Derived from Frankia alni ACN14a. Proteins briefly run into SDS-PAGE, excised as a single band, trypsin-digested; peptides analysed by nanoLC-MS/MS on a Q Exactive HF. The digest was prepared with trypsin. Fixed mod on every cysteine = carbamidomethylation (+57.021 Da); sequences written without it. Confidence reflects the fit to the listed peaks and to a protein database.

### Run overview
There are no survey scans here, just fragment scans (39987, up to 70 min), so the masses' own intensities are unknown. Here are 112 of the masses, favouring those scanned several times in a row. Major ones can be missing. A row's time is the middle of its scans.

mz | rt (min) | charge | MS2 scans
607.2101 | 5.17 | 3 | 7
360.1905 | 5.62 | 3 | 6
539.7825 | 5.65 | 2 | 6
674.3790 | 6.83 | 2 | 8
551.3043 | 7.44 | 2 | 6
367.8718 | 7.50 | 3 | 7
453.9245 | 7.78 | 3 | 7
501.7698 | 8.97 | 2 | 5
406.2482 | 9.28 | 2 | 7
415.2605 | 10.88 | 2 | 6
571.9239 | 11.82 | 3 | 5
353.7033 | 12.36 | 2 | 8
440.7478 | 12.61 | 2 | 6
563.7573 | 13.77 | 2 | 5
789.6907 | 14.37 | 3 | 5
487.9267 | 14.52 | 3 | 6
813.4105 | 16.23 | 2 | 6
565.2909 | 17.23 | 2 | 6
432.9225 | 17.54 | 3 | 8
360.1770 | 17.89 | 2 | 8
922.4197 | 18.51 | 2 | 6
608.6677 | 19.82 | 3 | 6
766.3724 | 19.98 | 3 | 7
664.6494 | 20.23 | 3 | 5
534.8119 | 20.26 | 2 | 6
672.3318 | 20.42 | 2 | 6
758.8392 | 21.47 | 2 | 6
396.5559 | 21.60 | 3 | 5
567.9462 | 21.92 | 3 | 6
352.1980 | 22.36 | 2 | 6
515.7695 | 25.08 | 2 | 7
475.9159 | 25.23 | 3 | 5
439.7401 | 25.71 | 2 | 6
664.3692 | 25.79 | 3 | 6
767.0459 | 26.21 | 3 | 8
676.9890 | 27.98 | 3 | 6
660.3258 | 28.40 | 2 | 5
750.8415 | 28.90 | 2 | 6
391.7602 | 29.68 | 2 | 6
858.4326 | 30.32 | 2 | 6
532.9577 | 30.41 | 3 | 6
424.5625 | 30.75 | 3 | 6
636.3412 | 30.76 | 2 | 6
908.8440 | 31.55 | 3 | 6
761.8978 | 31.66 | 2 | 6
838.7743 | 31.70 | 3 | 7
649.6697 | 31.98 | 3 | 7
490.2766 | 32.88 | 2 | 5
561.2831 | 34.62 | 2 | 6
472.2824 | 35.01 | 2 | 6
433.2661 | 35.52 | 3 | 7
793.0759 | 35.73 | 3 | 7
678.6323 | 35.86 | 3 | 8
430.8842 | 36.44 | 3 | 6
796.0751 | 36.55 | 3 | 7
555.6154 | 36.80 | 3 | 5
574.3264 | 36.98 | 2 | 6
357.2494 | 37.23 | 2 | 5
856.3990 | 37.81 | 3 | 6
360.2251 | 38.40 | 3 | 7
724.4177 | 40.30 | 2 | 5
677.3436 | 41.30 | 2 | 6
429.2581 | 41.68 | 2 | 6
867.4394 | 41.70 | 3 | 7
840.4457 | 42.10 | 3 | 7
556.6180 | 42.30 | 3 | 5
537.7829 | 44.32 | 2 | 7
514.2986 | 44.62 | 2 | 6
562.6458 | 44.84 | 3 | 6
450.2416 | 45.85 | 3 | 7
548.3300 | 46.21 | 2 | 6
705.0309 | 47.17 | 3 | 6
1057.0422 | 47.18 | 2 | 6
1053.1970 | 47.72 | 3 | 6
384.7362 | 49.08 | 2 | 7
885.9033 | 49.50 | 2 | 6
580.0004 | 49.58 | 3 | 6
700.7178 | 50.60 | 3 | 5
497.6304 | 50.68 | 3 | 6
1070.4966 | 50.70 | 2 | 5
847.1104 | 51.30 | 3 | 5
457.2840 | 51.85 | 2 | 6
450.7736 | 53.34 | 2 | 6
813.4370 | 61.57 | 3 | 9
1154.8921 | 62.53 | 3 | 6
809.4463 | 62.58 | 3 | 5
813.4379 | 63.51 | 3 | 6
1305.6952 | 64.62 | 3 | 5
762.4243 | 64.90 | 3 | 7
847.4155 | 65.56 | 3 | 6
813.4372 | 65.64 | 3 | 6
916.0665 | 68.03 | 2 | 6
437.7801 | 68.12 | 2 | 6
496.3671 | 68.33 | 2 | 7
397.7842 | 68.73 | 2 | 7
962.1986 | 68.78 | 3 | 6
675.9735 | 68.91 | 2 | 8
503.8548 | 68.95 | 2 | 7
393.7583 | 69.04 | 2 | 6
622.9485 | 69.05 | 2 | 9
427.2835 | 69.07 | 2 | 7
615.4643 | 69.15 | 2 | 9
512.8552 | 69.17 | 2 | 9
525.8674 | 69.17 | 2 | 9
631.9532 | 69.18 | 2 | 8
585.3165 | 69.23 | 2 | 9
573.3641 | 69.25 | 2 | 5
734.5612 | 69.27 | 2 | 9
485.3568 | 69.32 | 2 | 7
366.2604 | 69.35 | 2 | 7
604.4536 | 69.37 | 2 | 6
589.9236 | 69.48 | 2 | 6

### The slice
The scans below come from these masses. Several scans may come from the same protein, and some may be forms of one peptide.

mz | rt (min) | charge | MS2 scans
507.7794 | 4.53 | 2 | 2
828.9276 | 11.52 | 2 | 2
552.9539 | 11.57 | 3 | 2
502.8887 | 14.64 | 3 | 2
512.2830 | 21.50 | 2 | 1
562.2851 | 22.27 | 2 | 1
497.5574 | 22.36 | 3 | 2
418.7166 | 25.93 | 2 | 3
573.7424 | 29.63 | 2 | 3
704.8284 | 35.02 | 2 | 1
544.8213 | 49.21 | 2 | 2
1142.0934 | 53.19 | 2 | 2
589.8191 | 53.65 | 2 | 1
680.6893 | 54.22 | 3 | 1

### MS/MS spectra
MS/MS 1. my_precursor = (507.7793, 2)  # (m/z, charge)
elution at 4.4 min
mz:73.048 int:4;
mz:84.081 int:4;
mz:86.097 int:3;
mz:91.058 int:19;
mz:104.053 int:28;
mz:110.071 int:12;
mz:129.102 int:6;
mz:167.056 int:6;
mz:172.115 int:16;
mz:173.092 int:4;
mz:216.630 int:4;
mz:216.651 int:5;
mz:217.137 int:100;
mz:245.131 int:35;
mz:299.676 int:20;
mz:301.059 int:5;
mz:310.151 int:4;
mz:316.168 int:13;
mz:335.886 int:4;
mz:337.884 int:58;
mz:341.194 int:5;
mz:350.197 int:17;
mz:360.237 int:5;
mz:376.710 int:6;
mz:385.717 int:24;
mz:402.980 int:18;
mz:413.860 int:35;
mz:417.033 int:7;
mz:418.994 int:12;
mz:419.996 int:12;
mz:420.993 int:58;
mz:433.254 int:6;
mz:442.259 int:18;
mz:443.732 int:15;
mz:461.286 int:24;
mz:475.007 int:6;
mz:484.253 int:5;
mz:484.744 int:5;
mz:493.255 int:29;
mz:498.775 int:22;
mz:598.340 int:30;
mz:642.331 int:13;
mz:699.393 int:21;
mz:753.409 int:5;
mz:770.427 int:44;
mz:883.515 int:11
Labelled peaks:
m/z 84.08: Imm-K-17
m/z 86.10: Imm-L/I
m/z 104.05: Imm-M
m/z 110.07: Imm-H
m/z 129.10: y1-18
m/z 173.09: internal AT
m/z 217.14: a2
m/z 245.13: b2
m/z 299.68: y5(2+)
m/z 310.15: internal ATH
m/z 316.17: b3
m/z 341.19: y6-18(2+)
m/z 350.20: y6(2+)
m/z 360.24: y3
m/z 376.71: y7-18(2+)
m/z 385.72: y7(2+)
m/z 433.25: y8-18(2+)
m/z 442.26: y8(2+)
m/z 461.29: y4
m/z 498.78: precursor-18(2+)
m/z 598.34: y5
m/z 699.39: y6
m/z 753.41: y7-17
m/z 770.43: y7
m/z 883.52: y8
Possible sequences:
1. MLATHTGRK (high)
Protein: ATP-dependent Clp protease proteolytic subunit (clpP, Q0RPH2)

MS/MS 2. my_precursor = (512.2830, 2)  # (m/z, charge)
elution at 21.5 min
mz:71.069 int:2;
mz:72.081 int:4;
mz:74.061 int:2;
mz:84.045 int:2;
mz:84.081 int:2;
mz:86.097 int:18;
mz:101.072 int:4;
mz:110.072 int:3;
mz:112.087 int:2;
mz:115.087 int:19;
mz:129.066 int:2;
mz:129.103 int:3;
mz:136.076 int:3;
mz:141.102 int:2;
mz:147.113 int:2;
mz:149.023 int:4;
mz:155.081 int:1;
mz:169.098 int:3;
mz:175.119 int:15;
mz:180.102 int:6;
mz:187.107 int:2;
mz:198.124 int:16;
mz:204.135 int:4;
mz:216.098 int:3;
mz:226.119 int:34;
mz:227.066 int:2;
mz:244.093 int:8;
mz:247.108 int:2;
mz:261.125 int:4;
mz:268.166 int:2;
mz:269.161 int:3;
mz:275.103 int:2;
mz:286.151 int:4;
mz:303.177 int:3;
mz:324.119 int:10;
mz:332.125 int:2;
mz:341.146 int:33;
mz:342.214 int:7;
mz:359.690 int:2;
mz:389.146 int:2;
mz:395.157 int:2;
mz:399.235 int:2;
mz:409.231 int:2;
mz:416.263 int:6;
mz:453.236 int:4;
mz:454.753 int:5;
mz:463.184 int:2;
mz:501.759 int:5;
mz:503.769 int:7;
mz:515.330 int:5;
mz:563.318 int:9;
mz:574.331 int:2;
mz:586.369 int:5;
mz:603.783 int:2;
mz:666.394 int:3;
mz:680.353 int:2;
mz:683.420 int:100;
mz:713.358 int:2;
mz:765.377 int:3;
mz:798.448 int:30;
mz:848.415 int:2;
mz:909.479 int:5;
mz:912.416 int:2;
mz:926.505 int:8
Labelled peaks:
m/z 72.08: Imm-V
m/z 84.05: Imm-Q-17
m/z 86.10: Imm-L/I
m/z 101.07: Imm-Q
m/z 112.09: Imm-R-17
m/z 141.10: internal PA-28
m/z 169.10: internal PA
m/z 175.12: y1
m/z 198.12: a2
m/z 216.10: internal QD-28
m/z 226.12: b2
m/z 244.09: internal QD
m/z 268.17: internal PAV
m/z 286.15: y2-17
m/z 303.18: y2
m/z 324.12: b3-17
m/z 341.15: b3
m/z 342.21: y6(2+)
m/z 399.24: y3-17
m/z 416.26: y3
m/z 454.75: y8-18(2+)
m/z 503.77: precursor-17(2+)
m/z 515.33: y4
m/z 586.37: y5
m/z 666.39: y6-17
m/z 683.42: y6
m/z 798.45: y7
m/z 909.48: y8-17
m/z 926.51: y8
Possible sequences:
1. PQDPAVIQR (high)
Protein: DUF3618 domain-containing protein (FRAAL1529, Q0RQI9)
Likely also present: IM(+15.99)SDPYVGK [z=2] - y1 147.11, y2 204.14, b2 261.13, b4 463.18, y5 563.32, y7 765.38, y8 912.42

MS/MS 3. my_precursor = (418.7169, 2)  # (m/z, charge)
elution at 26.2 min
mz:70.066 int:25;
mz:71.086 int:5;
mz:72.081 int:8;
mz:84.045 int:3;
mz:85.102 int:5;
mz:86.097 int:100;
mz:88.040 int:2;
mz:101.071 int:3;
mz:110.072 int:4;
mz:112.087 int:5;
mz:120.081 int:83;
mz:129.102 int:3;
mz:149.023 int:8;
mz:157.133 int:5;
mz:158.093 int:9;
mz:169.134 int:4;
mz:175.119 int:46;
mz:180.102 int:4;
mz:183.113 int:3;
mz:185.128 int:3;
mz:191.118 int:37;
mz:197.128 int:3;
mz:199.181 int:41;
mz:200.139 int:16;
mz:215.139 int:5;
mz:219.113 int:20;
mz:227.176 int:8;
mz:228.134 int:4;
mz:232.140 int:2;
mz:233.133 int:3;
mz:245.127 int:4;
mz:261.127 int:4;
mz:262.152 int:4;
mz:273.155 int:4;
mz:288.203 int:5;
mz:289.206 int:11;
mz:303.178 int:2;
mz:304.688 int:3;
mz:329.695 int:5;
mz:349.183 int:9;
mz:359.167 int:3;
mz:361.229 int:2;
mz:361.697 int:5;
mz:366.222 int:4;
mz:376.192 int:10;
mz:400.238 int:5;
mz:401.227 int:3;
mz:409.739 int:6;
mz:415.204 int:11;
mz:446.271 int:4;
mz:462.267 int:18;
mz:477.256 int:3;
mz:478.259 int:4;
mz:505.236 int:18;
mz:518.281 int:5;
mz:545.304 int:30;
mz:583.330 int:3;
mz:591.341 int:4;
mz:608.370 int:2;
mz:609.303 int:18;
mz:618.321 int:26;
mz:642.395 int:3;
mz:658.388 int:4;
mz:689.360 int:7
Labelled peaks:
m/z 84.05: Imm-E-18
m/z 86.10: Imm-L/I
m/z 112.09: Imm-R-17
m/z 120.08: Imm-F
m/z 157.13: internal AL-28
m/z 158.09: y1-17
m/z 175.12: y1
m/z 185.13: internal AL
m/z 191.12: a2
m/z 219.11: b2
m/z 245.13: y2-17
m/z 262.15: y2
m/z 359.17: y3-17
m/z 376.19: y3
m/z 505.24: y4
m/z 618.32: y5
m/z 689.36: y6
Possible sequences:
1. FALENSR (high)
Protein: ATP-dependent Clp protease proteolytic subunit (clpP, Q0RPH2)

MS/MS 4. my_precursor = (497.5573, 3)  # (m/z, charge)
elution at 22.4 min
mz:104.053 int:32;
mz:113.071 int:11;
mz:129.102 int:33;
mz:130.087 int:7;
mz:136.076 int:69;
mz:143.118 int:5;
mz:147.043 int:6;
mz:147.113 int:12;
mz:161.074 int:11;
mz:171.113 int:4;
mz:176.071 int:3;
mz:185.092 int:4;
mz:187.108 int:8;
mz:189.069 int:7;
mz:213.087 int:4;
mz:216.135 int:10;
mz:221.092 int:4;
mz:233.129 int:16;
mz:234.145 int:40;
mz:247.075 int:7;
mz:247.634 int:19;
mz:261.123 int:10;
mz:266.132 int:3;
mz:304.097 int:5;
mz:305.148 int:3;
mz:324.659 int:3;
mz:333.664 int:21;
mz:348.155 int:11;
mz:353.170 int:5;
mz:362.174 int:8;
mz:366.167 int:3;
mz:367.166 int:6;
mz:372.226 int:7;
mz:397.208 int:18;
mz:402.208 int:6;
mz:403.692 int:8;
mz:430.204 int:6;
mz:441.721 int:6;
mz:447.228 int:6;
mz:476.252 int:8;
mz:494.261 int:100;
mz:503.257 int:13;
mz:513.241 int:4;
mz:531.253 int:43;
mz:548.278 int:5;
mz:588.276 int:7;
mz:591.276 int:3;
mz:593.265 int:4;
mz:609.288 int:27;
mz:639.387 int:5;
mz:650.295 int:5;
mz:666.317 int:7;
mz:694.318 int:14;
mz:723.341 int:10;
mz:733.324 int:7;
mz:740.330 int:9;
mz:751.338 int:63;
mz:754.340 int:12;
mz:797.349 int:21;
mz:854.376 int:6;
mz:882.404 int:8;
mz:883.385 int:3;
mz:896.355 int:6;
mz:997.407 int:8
Labelled peaks:
m/z 104.05: Imm-M
m/z 129.10: y1-18
m/z 130.09: y1-17
m/z 136.08: Imm-Y
m/z 147.11: y1
m/z 161.07: internal GM-28
m/z 185.09: internal DP-28
m/z 189.07: internal GM
m/z 213.09: internal DP
m/z 216.14: y2-18
m/z 221.09: internal YG
m/z 233.13: internal PY-28
m/z 234.15: y2
m/z 247.08: internal MD
m/z 247.63: y4(2+)
m/z 261.12: internal PY
m/z 266.13: b5(2+)
m/z 304.10: internal GMD
m/z 305.15: y5(2+)
m/z 348.16: internal PYS
m/z 367.17: b7-18(2+)
m/z 397.21: y3
m/z 402.21: b4
m/z 430.20: internal SRGE
m/z 476.25: y4-18
m/z 494.26: y4
m/z 503.26: a5
m/z 513.24: b5-18
m/z 531.25: b5
m/z 591.28: y5-18
m/z 609.29: y5
m/z 666.32: a6
m/z 694.32: b6
m/z 723.34: a7
m/z 733.32: b7-18
m/z 740.33: y6
m/z 751.34: b7
m/z 797.35: y7
m/z 997.41: b9
Possible sequences:
1. TSRGEYGMDPYSK (high)
Protein: ATP-dependent Clp protease proteolytic subunit (clpP, Q0RPH2)

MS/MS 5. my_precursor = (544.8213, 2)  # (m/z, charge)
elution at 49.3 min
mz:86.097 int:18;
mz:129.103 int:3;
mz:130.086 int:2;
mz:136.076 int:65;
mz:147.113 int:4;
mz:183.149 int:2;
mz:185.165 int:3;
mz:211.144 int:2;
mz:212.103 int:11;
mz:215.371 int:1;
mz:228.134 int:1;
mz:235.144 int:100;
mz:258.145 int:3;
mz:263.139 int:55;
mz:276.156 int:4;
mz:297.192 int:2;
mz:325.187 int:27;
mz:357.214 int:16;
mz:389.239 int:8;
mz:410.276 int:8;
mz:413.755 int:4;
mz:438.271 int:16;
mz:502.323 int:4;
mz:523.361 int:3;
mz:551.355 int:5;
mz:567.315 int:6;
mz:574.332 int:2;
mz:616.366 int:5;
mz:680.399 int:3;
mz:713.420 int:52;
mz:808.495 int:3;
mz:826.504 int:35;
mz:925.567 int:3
Labelled peaks:
m/z 86.10: Imm-L/I
m/z 129.10: y1-18
m/z 130.09: y1-17
m/z 136.08: Imm-Y
m/z 147.11: y1
m/z 183.15: internal LP-28
m/z 211.14: internal LP
m/z 212.10: internal PN
m/z 228.13: internal NI
m/z 235.14: a2
m/z 258.15: y2-18
m/z 263.14: b2
m/z 276.16: y2
m/z 325.19: internal LPN
m/z 357.21: y6(2+)
m/z 389.24: y3
m/z 413.76: y7(2+)
m/z 438.27: internal LPNI
m/z 502.32: y4
m/z 567.32: internal PNIIE
m/z 616.37: y5
m/z 713.42: y6
m/z 808.50: y7-18
m/z 826.50: y7
m/z 925.57: y8
Possible sequences:
1. YVLPNIIEK (high)
Protein: ATP-dependent Clp protease proteolytic subunit (clpP, Q0RPH2)

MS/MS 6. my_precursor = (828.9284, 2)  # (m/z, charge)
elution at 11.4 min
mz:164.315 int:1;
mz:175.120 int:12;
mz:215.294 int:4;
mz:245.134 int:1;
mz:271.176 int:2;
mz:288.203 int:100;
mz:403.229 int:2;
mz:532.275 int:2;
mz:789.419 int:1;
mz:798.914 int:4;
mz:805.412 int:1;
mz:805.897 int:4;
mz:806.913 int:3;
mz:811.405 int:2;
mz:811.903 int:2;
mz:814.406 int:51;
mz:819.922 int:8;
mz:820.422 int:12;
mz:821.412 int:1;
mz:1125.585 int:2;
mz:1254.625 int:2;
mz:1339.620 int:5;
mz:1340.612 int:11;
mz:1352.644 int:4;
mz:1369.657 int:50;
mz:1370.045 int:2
Labelled peaks:
m/z 175.12: y1
m/z 245.13: b2
m/z 271.18: y2-17
m/z 288.20: y2
m/z 403.23: y3
m/z 532.28: y4
m/z 789.42: y6
m/z 819.92: precursor-18(2+)
m/z 820.42: precursor-17(2+)
m/z 1125.59: b10
m/z 1254.63: b11
m/z 1352.64: b12-17
m/z 1369.66: b12
Possible sequences:
1. MLATHTGRKEEDIR (fairly high)
Protein: ATP-dependent Clp protease proteolytic subunit (clpP, Q0RPH2)

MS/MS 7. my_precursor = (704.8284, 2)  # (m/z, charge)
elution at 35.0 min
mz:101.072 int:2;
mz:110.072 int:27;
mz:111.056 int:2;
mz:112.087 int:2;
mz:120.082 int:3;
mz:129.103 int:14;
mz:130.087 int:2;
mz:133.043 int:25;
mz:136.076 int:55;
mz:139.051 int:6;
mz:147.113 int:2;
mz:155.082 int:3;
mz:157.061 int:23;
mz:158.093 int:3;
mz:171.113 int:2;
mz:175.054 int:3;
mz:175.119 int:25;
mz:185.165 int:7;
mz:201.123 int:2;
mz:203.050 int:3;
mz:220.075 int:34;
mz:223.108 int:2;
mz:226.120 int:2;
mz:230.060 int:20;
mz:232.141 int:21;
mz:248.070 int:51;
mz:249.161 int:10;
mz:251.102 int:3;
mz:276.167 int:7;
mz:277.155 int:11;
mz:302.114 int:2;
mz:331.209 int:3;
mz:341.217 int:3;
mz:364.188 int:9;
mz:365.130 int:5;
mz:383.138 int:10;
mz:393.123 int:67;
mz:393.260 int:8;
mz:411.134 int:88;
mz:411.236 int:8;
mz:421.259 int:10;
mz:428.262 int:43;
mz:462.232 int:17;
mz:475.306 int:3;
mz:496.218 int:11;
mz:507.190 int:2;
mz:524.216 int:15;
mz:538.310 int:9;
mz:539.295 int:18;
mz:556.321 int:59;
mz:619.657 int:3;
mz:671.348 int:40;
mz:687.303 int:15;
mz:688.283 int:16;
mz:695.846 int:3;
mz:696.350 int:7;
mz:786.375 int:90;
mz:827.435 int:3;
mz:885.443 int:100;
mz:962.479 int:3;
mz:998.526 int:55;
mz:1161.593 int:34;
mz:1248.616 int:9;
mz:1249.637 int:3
Labelled peaks:
m/z 101.07: Imm-Q
m/z 112.09: Imm-R-17
m/z 133.04: a1
m/z 136.08: Imm-Y
m/z 158.09: y1-17
m/z 175.12: y1
m/z 220.08: a2
m/z 223.11: internal SY-28
m/z 226.12: internal QP
m/z 230.06: b2-18
m/z 232.14: y2
m/z 248.07: b2
m/z 249.16: internal YL-28
m/z 251.10: internal SY
m/z 277.16: internal YL
m/z 331.21: y3
m/z 364.19: internal SYL
m/z 383.14: a3
m/z 393.12: b3-18
m/z 411.13: b3
m/z 411.24: y4-17
m/z 428.26: y4
m/z 524.22: b4
m/z 539.30: y5-17
m/z 556.32: y5
m/z 671.35: y6
m/z 786.38: y7
m/z 885.44: y8
m/z 998.53: y9
m/z 1161.59: y10
m/z 1248.62: y11
Possible sequences:
1. CSYLVDDQPVGR (high)
Protein: Molybdopterin converting factor (FRAAL0938, Q0RS61)

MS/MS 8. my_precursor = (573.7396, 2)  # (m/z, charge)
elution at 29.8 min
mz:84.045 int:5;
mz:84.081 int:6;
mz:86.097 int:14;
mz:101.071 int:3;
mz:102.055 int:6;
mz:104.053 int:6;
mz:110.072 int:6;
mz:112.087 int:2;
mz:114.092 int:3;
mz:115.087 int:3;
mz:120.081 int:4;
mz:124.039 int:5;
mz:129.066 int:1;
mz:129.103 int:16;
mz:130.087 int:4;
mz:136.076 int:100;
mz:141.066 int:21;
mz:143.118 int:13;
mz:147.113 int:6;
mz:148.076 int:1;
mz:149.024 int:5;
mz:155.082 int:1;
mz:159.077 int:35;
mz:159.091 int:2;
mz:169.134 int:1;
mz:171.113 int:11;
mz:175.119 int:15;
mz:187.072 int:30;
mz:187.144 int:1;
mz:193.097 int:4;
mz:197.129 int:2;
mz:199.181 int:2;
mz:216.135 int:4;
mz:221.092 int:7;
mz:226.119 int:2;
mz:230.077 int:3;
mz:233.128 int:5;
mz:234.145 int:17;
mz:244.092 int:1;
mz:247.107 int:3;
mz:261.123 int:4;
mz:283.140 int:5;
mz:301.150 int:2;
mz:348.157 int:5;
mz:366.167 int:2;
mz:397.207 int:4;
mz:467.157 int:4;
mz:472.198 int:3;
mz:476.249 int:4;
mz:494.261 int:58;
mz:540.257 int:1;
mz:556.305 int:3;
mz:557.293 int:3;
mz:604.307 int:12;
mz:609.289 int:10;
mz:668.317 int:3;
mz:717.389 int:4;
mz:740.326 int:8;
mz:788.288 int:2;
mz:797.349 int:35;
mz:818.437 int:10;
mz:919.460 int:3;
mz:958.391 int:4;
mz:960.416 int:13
Compared with scan 4, the neutral mass is about 344.19 Da lighter. The peaks in common include that scan's y1, y2, y3, y4, y5, y6 and y7. Moved by the same mass: scan 4's b5 to 187.07 (b2 here).
Labelled peaks:
m/z 84.05: Imm-E-18
m/z 84.08: Imm-K-17
m/z 102.06: Imm-E
m/z 104.05: Imm-M
m/z 129.10: y1-18
m/z 130.09: y1-17
m/z 136.08: Imm-Y
m/z 147.11: y1
m/z 159.08: a2
m/z 187.07: b2
m/z 193.10: internal YG-28
m/z 216.14: y2-18
m/z 221.09: internal YG
m/z 233.13: internal PY-28
m/z 234.15: y2
m/z 261.12: internal PY
m/z 348.16: internal PYS
m/z 397.21: y3
m/z 467.16: internal YGMD
m/z 472.20: y8-17(2+)
m/z 476.25: y4-18
m/z 494.26: y4
m/z 609.29: y5
m/z 740.33: y6
m/z 797.35: y7
m/z 960.42: y8
Possible sequences:
1. GEYGMDPYSK (high)
Protein: ATP-dependent Clp protease proteolytic subunit (clpP, Q0RPH2)
Likely also present: GDGVTIGADVSR [z=2] - y1 175.12, b3 230.08, y6 604.31, y7 717.39, y8 818.44

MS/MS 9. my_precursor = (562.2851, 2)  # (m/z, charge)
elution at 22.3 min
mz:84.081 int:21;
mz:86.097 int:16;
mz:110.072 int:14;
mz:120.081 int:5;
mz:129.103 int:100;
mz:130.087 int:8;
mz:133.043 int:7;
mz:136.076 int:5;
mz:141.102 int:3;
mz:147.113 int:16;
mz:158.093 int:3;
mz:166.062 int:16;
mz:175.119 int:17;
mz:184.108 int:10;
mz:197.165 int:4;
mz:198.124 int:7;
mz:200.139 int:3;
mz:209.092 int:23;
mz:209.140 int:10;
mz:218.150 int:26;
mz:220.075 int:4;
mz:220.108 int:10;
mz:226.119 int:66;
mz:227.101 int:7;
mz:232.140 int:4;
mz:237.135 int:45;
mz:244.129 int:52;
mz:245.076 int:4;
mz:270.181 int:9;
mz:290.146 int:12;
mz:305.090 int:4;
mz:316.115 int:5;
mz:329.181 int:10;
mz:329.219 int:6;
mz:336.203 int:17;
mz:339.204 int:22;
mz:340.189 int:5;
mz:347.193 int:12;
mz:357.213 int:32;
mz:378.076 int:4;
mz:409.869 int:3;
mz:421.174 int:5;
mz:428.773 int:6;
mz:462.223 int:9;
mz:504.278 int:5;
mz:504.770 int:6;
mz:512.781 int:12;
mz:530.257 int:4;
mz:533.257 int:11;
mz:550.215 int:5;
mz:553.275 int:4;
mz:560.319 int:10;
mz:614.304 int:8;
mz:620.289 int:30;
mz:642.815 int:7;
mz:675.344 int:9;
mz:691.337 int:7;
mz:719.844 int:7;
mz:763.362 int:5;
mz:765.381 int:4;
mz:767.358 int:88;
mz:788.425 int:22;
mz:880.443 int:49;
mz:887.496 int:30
Labelled peaks:
m/z 84.08: Imm-K-17
m/z 86.10: Imm-L/I
m/z 120.08: Imm-F
m/z 129.10: y1-18
m/z 130.09: y1-17
m/z 147.11: y1
m/z 200.14: y2-18
m/z 218.15: y2
m/z 226.12: b2-18
m/z 227.10: b2-17
m/z 244.13: b2
m/z 245.08: internal DE
m/z 316.12: internal ADE
m/z 329.18: y3-18
m/z 329.22: a3
m/z 339.20: b3-18
m/z 340.19: b3-17
m/z 347.19: y3
m/z 357.21: b3
m/z 421.17: internal FSAD
m/z 462.22: y4
m/z 504.28: b4
m/z 504.77: y9(2+)
m/z 533.26: y5
m/z 553.28: precursor-18(2+)
m/z 620.29: y6
m/z 767.36: y7
m/z 880.44: y8
Possible sequences:
1. DKIFSADEAK (high)
Protein: ATP-dependent Clp protease proteolytic subunit (clpP, Q0RPH2)

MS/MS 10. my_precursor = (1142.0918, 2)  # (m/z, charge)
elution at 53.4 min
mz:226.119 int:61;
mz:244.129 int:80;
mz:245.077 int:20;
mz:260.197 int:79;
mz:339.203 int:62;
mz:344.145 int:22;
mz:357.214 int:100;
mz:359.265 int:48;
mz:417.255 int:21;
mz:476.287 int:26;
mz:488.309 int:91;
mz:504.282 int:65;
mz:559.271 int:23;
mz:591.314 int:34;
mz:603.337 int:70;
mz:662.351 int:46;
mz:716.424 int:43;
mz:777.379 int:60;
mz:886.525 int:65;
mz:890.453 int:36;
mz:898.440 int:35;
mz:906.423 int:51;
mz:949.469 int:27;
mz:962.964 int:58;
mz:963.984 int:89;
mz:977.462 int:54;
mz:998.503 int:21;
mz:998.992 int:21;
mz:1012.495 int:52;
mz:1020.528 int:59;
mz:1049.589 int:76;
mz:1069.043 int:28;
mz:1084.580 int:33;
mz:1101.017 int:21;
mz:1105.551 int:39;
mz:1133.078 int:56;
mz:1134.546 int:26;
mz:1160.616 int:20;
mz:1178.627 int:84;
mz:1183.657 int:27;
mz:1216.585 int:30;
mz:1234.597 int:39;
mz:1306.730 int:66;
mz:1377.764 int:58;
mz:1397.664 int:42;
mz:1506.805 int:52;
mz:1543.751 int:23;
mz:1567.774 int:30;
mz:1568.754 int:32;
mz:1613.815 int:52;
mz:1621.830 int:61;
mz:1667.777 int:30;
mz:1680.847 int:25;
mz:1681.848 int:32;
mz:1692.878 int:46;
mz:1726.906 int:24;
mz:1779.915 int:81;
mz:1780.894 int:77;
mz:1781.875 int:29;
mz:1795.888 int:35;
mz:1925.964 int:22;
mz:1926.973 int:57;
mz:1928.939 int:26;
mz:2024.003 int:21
Relative to scan 9, this peptide measures about 1159.61 Da heavier. Shared peaks include that scan's b2, b3 and b4. Moved by the same mass: that scan's y1 to 1306.73 (y11 here), y2 to 1377.76 (y12 here), y3 to 1506.81 (y13 here), y4 to 1621.83 (y14 here), y5 to 1692.88 (y15 here).
Labelled peaks:
m/z 226.12: b2-18
m/z 244.13: b2
m/z 245.08: internal DE
m/z 260.20: y2
m/z 339.20: b3-18
m/z 344.15: internal DEV
m/z 357.21: b3
m/z 359.27: y3
m/z 476.29: a4
m/z 488.31: y4
m/z 504.28: b4
m/z 591.31: b5
m/z 603.34: y5
m/z 662.35: b6
m/z 716.42: y6
m/z 777.38: b7
m/z 886.53: y8
m/z 890.45: y16(2+)
m/z 898.44: b16(2+)
m/z 906.42: b8
m/z 949.47: a9
m/z 962.96: b17(2+)
m/z 963.98: y17(2+)
m/z 977.46: b9
m/z 1012.50: b18(2+)
m/z 1020.53: y18(2+)
m/z 1049.59: y9
m/z 1069.04: b19(2+)
m/z 1084.58: y19(2+)
m/z 1105.55: b10
m/z 1133.08: precursor-18(2+)
m/z 1160.62: y10-18
m/z 1178.63: y10
m/z 1216.59: b11-18
m/z 1234.60: b11
m/z 1306.73: y11
m/z 1377.76: y12
m/z 1397.66: b12
m/z 1506.81: y13
m/z 1567.77: b14
m/z 1621.83: y14
m/z 1680.85: b15
m/z 1681.85: b15 M+1
m/z 1692.88: y15
m/z 1779.92: y16
m/z 1795.89: b16
m/z 1926.97: y17
m/z 2024.00: b18
Possible sequences:
1. DKIFSADEAKEYGLIDEVIK (high)
Protein: ATP-dependent Clp protease proteolytic subunit (clpP, Q0RPH2)

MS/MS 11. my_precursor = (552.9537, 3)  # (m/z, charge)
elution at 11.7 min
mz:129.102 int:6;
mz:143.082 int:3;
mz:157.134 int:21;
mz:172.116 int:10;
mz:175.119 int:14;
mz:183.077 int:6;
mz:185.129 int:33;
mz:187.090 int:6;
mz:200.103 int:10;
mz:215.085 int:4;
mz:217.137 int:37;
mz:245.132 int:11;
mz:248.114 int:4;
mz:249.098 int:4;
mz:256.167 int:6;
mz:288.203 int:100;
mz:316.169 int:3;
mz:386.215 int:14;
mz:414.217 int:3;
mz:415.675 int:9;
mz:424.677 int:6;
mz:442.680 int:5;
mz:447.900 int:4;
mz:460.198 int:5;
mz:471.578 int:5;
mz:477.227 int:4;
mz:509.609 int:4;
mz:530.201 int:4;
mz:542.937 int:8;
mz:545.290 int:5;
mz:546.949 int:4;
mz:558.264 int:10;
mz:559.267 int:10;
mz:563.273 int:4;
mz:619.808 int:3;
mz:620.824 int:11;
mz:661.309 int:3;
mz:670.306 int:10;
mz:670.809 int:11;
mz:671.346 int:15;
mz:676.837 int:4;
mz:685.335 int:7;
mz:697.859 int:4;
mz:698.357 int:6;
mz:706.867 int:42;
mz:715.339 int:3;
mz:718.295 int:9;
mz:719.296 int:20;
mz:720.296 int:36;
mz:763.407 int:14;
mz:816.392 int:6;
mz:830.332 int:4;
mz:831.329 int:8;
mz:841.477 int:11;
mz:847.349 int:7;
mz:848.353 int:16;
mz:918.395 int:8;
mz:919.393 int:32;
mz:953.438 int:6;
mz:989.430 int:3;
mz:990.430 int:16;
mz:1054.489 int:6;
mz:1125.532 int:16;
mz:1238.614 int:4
The same neutral mass as scan 6, in a different charge state and at about the same time. Recurring here: that scan's b2, y1 and y2.
Labelled peaks:
m/z 175.12: y1
m/z 217.14: a2
m/z 245.13: b2
m/z 288.20: y2
m/z 316.17: b3
m/z 447.90: y11(3+)
m/z 471.58: y12(3+)
m/z 546.95: precursor-18(3+)
m/z 620.82: y10(2+)
m/z 661.31: y5
m/z 671.35: y11(2+)
m/z 685.34: b12(2+)
m/z 697.86: y12-18(2+)
m/z 698.36: y12-17(2+)
m/z 706.87: y12(2+)
m/z 763.41: y13(2+)
Possible sequences:
1. MLATHTGRKEEDIR (high)
Protein: ATP-dependent Clp protease proteolytic subunit (clpP, Q0RPH2)

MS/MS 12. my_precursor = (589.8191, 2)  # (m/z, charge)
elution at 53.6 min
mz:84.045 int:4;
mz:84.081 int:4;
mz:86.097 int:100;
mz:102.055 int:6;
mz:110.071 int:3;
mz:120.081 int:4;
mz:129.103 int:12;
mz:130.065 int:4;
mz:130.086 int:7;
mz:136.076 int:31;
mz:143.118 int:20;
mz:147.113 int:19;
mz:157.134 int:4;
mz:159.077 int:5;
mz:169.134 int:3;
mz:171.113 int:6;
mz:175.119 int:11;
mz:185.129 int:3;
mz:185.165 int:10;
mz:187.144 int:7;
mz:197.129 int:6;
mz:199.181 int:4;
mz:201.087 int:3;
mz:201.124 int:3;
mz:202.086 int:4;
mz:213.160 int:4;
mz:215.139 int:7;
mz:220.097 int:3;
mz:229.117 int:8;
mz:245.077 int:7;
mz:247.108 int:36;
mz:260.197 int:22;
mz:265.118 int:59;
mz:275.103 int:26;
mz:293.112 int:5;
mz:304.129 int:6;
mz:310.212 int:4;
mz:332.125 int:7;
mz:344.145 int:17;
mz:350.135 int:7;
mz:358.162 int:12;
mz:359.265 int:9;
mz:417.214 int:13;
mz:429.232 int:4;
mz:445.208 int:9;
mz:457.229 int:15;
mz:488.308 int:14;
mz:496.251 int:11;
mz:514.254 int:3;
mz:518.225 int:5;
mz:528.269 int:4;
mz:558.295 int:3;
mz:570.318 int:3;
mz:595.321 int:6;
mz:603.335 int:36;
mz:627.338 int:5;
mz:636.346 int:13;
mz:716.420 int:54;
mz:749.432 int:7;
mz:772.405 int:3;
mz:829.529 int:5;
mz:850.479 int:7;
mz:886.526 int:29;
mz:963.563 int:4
Relative to scan 10, this peptide measures about 1104.55 Da lighter. Recurring here: that scan's y2, y3, y4, y5, y6 and y8. Moved by the same mass: that scan's b12 to 293.11 (b2 here).
Labelled peaks:
m/z 84.05: Imm-E-18
m/z 84.08: Imm-K-17
m/z 86.10: Imm-L/I
m/z 102.06: a1
m/z 129.10: y1-18
m/z 130.09: y1-17
m/z 136.08: Imm-Y
m/z 143.12: internal GL-28
m/z 147.11: y1
m/z 171.11: internal GL
m/z 185.17: internal VI-28
m/z 201.12: internal ID-28
m/z 213.16: internal VI
m/z 229.12: internal ID
m/z 245.08: internal DE
m/z 260.20: y2
m/z 265.12: a2
m/z 275.10: b2-18
m/z 293.11: b2
m/z 332.13: b3-18
m/z 344.15: internal DEV
m/z 350.14: b3
m/z 358.16: internal IDE
m/z 359.27: y3
m/z 445.21: b4-18
m/z 457.23: internal IDEV
m/z 488.31: y4
m/z 558.30: b5-18
m/z 603.34: y5
m/z 716.42: y6
m/z 886.53: y8
Possible sequences:
1. EYGLIDEVIK (high)
Protein: ATP-dependent Clp protease proteolytic subunit (clpP, Q0RPH2)

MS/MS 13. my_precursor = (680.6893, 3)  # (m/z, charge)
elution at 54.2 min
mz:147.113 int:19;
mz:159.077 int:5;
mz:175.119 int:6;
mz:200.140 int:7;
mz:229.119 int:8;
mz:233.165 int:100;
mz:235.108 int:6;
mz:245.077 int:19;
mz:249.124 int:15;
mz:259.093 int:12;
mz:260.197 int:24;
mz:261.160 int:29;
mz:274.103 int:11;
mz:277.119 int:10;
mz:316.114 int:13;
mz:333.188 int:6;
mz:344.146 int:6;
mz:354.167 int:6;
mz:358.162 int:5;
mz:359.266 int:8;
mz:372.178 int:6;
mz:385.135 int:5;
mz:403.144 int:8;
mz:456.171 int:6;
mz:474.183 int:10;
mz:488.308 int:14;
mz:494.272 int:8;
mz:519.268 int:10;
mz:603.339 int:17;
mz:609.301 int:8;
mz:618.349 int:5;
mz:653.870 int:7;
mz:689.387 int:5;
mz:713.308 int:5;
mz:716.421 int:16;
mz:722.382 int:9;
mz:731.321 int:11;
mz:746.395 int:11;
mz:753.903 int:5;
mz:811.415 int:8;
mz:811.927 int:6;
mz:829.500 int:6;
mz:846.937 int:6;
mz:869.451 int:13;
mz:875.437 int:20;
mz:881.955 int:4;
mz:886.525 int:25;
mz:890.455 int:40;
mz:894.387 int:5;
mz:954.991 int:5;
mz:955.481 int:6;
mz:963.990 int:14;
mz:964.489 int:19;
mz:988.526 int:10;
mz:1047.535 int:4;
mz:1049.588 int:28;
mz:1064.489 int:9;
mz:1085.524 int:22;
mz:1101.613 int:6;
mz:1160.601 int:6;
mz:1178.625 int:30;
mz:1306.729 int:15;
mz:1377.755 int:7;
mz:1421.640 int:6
Relative to scan 10, this peptide measures about 243.12 Da lighter. Shared peaks include that scan's y6, y8, y9, y10, y11, y12, y16(2+) and y17(2+). Moved by the same mass: scan 10's b4 to 261.16 (b2 here).
Labelled peaks:
m/z 147.11: y1
m/z 159.08: internal SA
m/z 200.14: internal AK
m/z 229.12: internal ID
m/z 233.17: a2
m/z 235.11: internal FS
m/z 245.08: internal DE
m/z 260.20: y2
m/z 261.16: b2
m/z 274.10: internal SAD
m/z 316.11: internal ADE
m/z 344.15: internal DEV
m/z 358.16: internal IDE
m/z 359.27: y3
m/z 403.14: internal SADE
m/z 488.31: y4
m/z 603.34: y5
m/z 653.87: y11(2+)
m/z 689.39: y12(2+)
m/z 716.42: y6
m/z 753.90: y13(2+)
m/z 811.42: y14(2+)
m/z 829.50: y7
m/z 846.94: y15(2+)
m/z 886.53: y8
m/z 890.46: y16(2+)
m/z 954.99: y17-18(2+)
m/z 955.48: y17-17(2+)
m/z 963.99: y17(2+)
m/z 964.49: y17(2+) M+1
m/z 1049.59: y9
m/z 1178.63: y10
m/z 1306.73: y11
m/z 1377.76: y12
Possible sequences:
1. IFSADEAKEYGLIDEVIK (high)
Protein: ATP-dependent Clp protease proteolytic subunit (clpP, Q0RPH2)
Likely also present: FESEFLDYVGR [z=2] - y1 175.12, b2 277.12, y4 494.27, y5 609.30, y6 722.38, y7 869.45, y9 1085.52

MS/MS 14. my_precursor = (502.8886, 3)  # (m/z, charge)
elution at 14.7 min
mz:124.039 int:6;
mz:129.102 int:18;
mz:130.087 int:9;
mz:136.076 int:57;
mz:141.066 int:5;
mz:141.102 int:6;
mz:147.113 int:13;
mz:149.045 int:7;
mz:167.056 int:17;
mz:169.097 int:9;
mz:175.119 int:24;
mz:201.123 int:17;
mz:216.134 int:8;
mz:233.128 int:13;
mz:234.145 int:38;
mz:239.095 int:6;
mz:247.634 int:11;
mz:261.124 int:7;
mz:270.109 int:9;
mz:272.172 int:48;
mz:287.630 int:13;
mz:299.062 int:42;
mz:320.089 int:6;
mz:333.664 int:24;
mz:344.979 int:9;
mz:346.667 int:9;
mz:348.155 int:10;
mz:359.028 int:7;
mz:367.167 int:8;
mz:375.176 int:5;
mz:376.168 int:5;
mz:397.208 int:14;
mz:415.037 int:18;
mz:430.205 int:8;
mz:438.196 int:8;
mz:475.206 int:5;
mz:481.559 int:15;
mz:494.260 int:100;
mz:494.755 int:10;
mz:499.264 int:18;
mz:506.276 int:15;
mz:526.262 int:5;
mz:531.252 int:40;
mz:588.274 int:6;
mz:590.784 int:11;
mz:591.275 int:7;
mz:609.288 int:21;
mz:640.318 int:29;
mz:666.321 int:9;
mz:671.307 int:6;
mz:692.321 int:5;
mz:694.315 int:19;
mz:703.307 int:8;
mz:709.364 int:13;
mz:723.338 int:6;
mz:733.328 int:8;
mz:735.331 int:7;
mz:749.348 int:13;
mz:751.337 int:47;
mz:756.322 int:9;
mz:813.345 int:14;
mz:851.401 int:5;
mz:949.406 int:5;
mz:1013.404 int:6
Against scan 4, this peptide measures about 15.99 Da heavier. Shared peaks include scan 4's b6, b7, y1, y2, y3, y4, y4(2+) and y5. Shifted by that mass: that scan's b9 to 1013.40, y6 to 756.32, y7 to 813.35.
Labelled peaks:
m/z 129.10: y1-18
m/z 130.09: y1-17
m/z 136.08: Imm-Y
m/z 147.11: y1
m/z 216.13: y2-18
m/z 233.13: internal PY-28
m/z 234.15: y2
m/z 247.63: y4(2+)
m/z 261.12: internal PY
m/z 320.09: internal GM(+15.99)D
m/z 348.16: internal PYS
m/z 367.17: b7-18(2+)
m/z 376.17: b7(2+)
m/z 397.21: y3
m/z 430.21: internal SRGE
m/z 481.56: precursor-64(3+)
m/z 494.26: y4
m/z 531.25: b5
m/z 591.28: y5-18
m/z 609.29: y5
m/z 666.32: a6
m/z 671.31: y12-64(2+)
m/z 692.32: y6-64
m/z 694.32: b6
m/z 703.31: y12(2+)
m/z 723.34: a7
m/z 733.33: b7-18
m/z 749.35: y7-64
m/z 751.34: b7
m/z 756.32: y6
m/z 813.35: y7
m/z 949.41: b9-64
m/z 1013.40: b9
Possible sequences:
1. TSRGEYGM(+15.99)DPYSK (high)
Protein: ATP-dependent Clp protease proteolytic subunit (clpP, Q0RPH2)

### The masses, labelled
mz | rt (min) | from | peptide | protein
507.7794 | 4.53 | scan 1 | MLATHTGRK | clpP
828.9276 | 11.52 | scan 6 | MLATHTGRKEEDIR | clpP
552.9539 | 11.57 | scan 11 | MLATHTGRKEEDIR | clpP
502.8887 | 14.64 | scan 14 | TSRGEYGM(+15.99)DPYSK | clpP
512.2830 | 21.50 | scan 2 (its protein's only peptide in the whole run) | PQDPAVIQR | DUF3618 domain-containing protein (Q0RQI9) (rests on one peptide)
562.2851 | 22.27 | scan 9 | DKIFSADEAK | clpP
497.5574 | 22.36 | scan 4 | TSRGEYGMDPYSK | clpP
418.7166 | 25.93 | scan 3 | FALENSR | clpP
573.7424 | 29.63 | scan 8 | GEYGMDPYSK | clpP
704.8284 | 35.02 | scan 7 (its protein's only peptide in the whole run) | CSYLVDDQPVGR | Molybdopterin converting factor (Q0RS61) (rests on one peptide)
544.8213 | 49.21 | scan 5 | YVLPNIIEK | clpP
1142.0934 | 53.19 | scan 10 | DKIFSADEAKEYGLIDEVIK | clpP
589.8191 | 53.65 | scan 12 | EYGLIDEVIK | clpP
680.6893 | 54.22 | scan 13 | IFSADEAKEYGLIDEVIK | clpP

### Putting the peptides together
- Scans 1, 3, 4, 5, 6, 8, 9, 10, 11, 12, 13 and 14: 10 peptides of ATP-dependent Clp protease proteolytic subunit (clpP, Q0RPH2). These scans cover residues 26-47, 137-143, 177-190 and 196-215 of its 226 residues.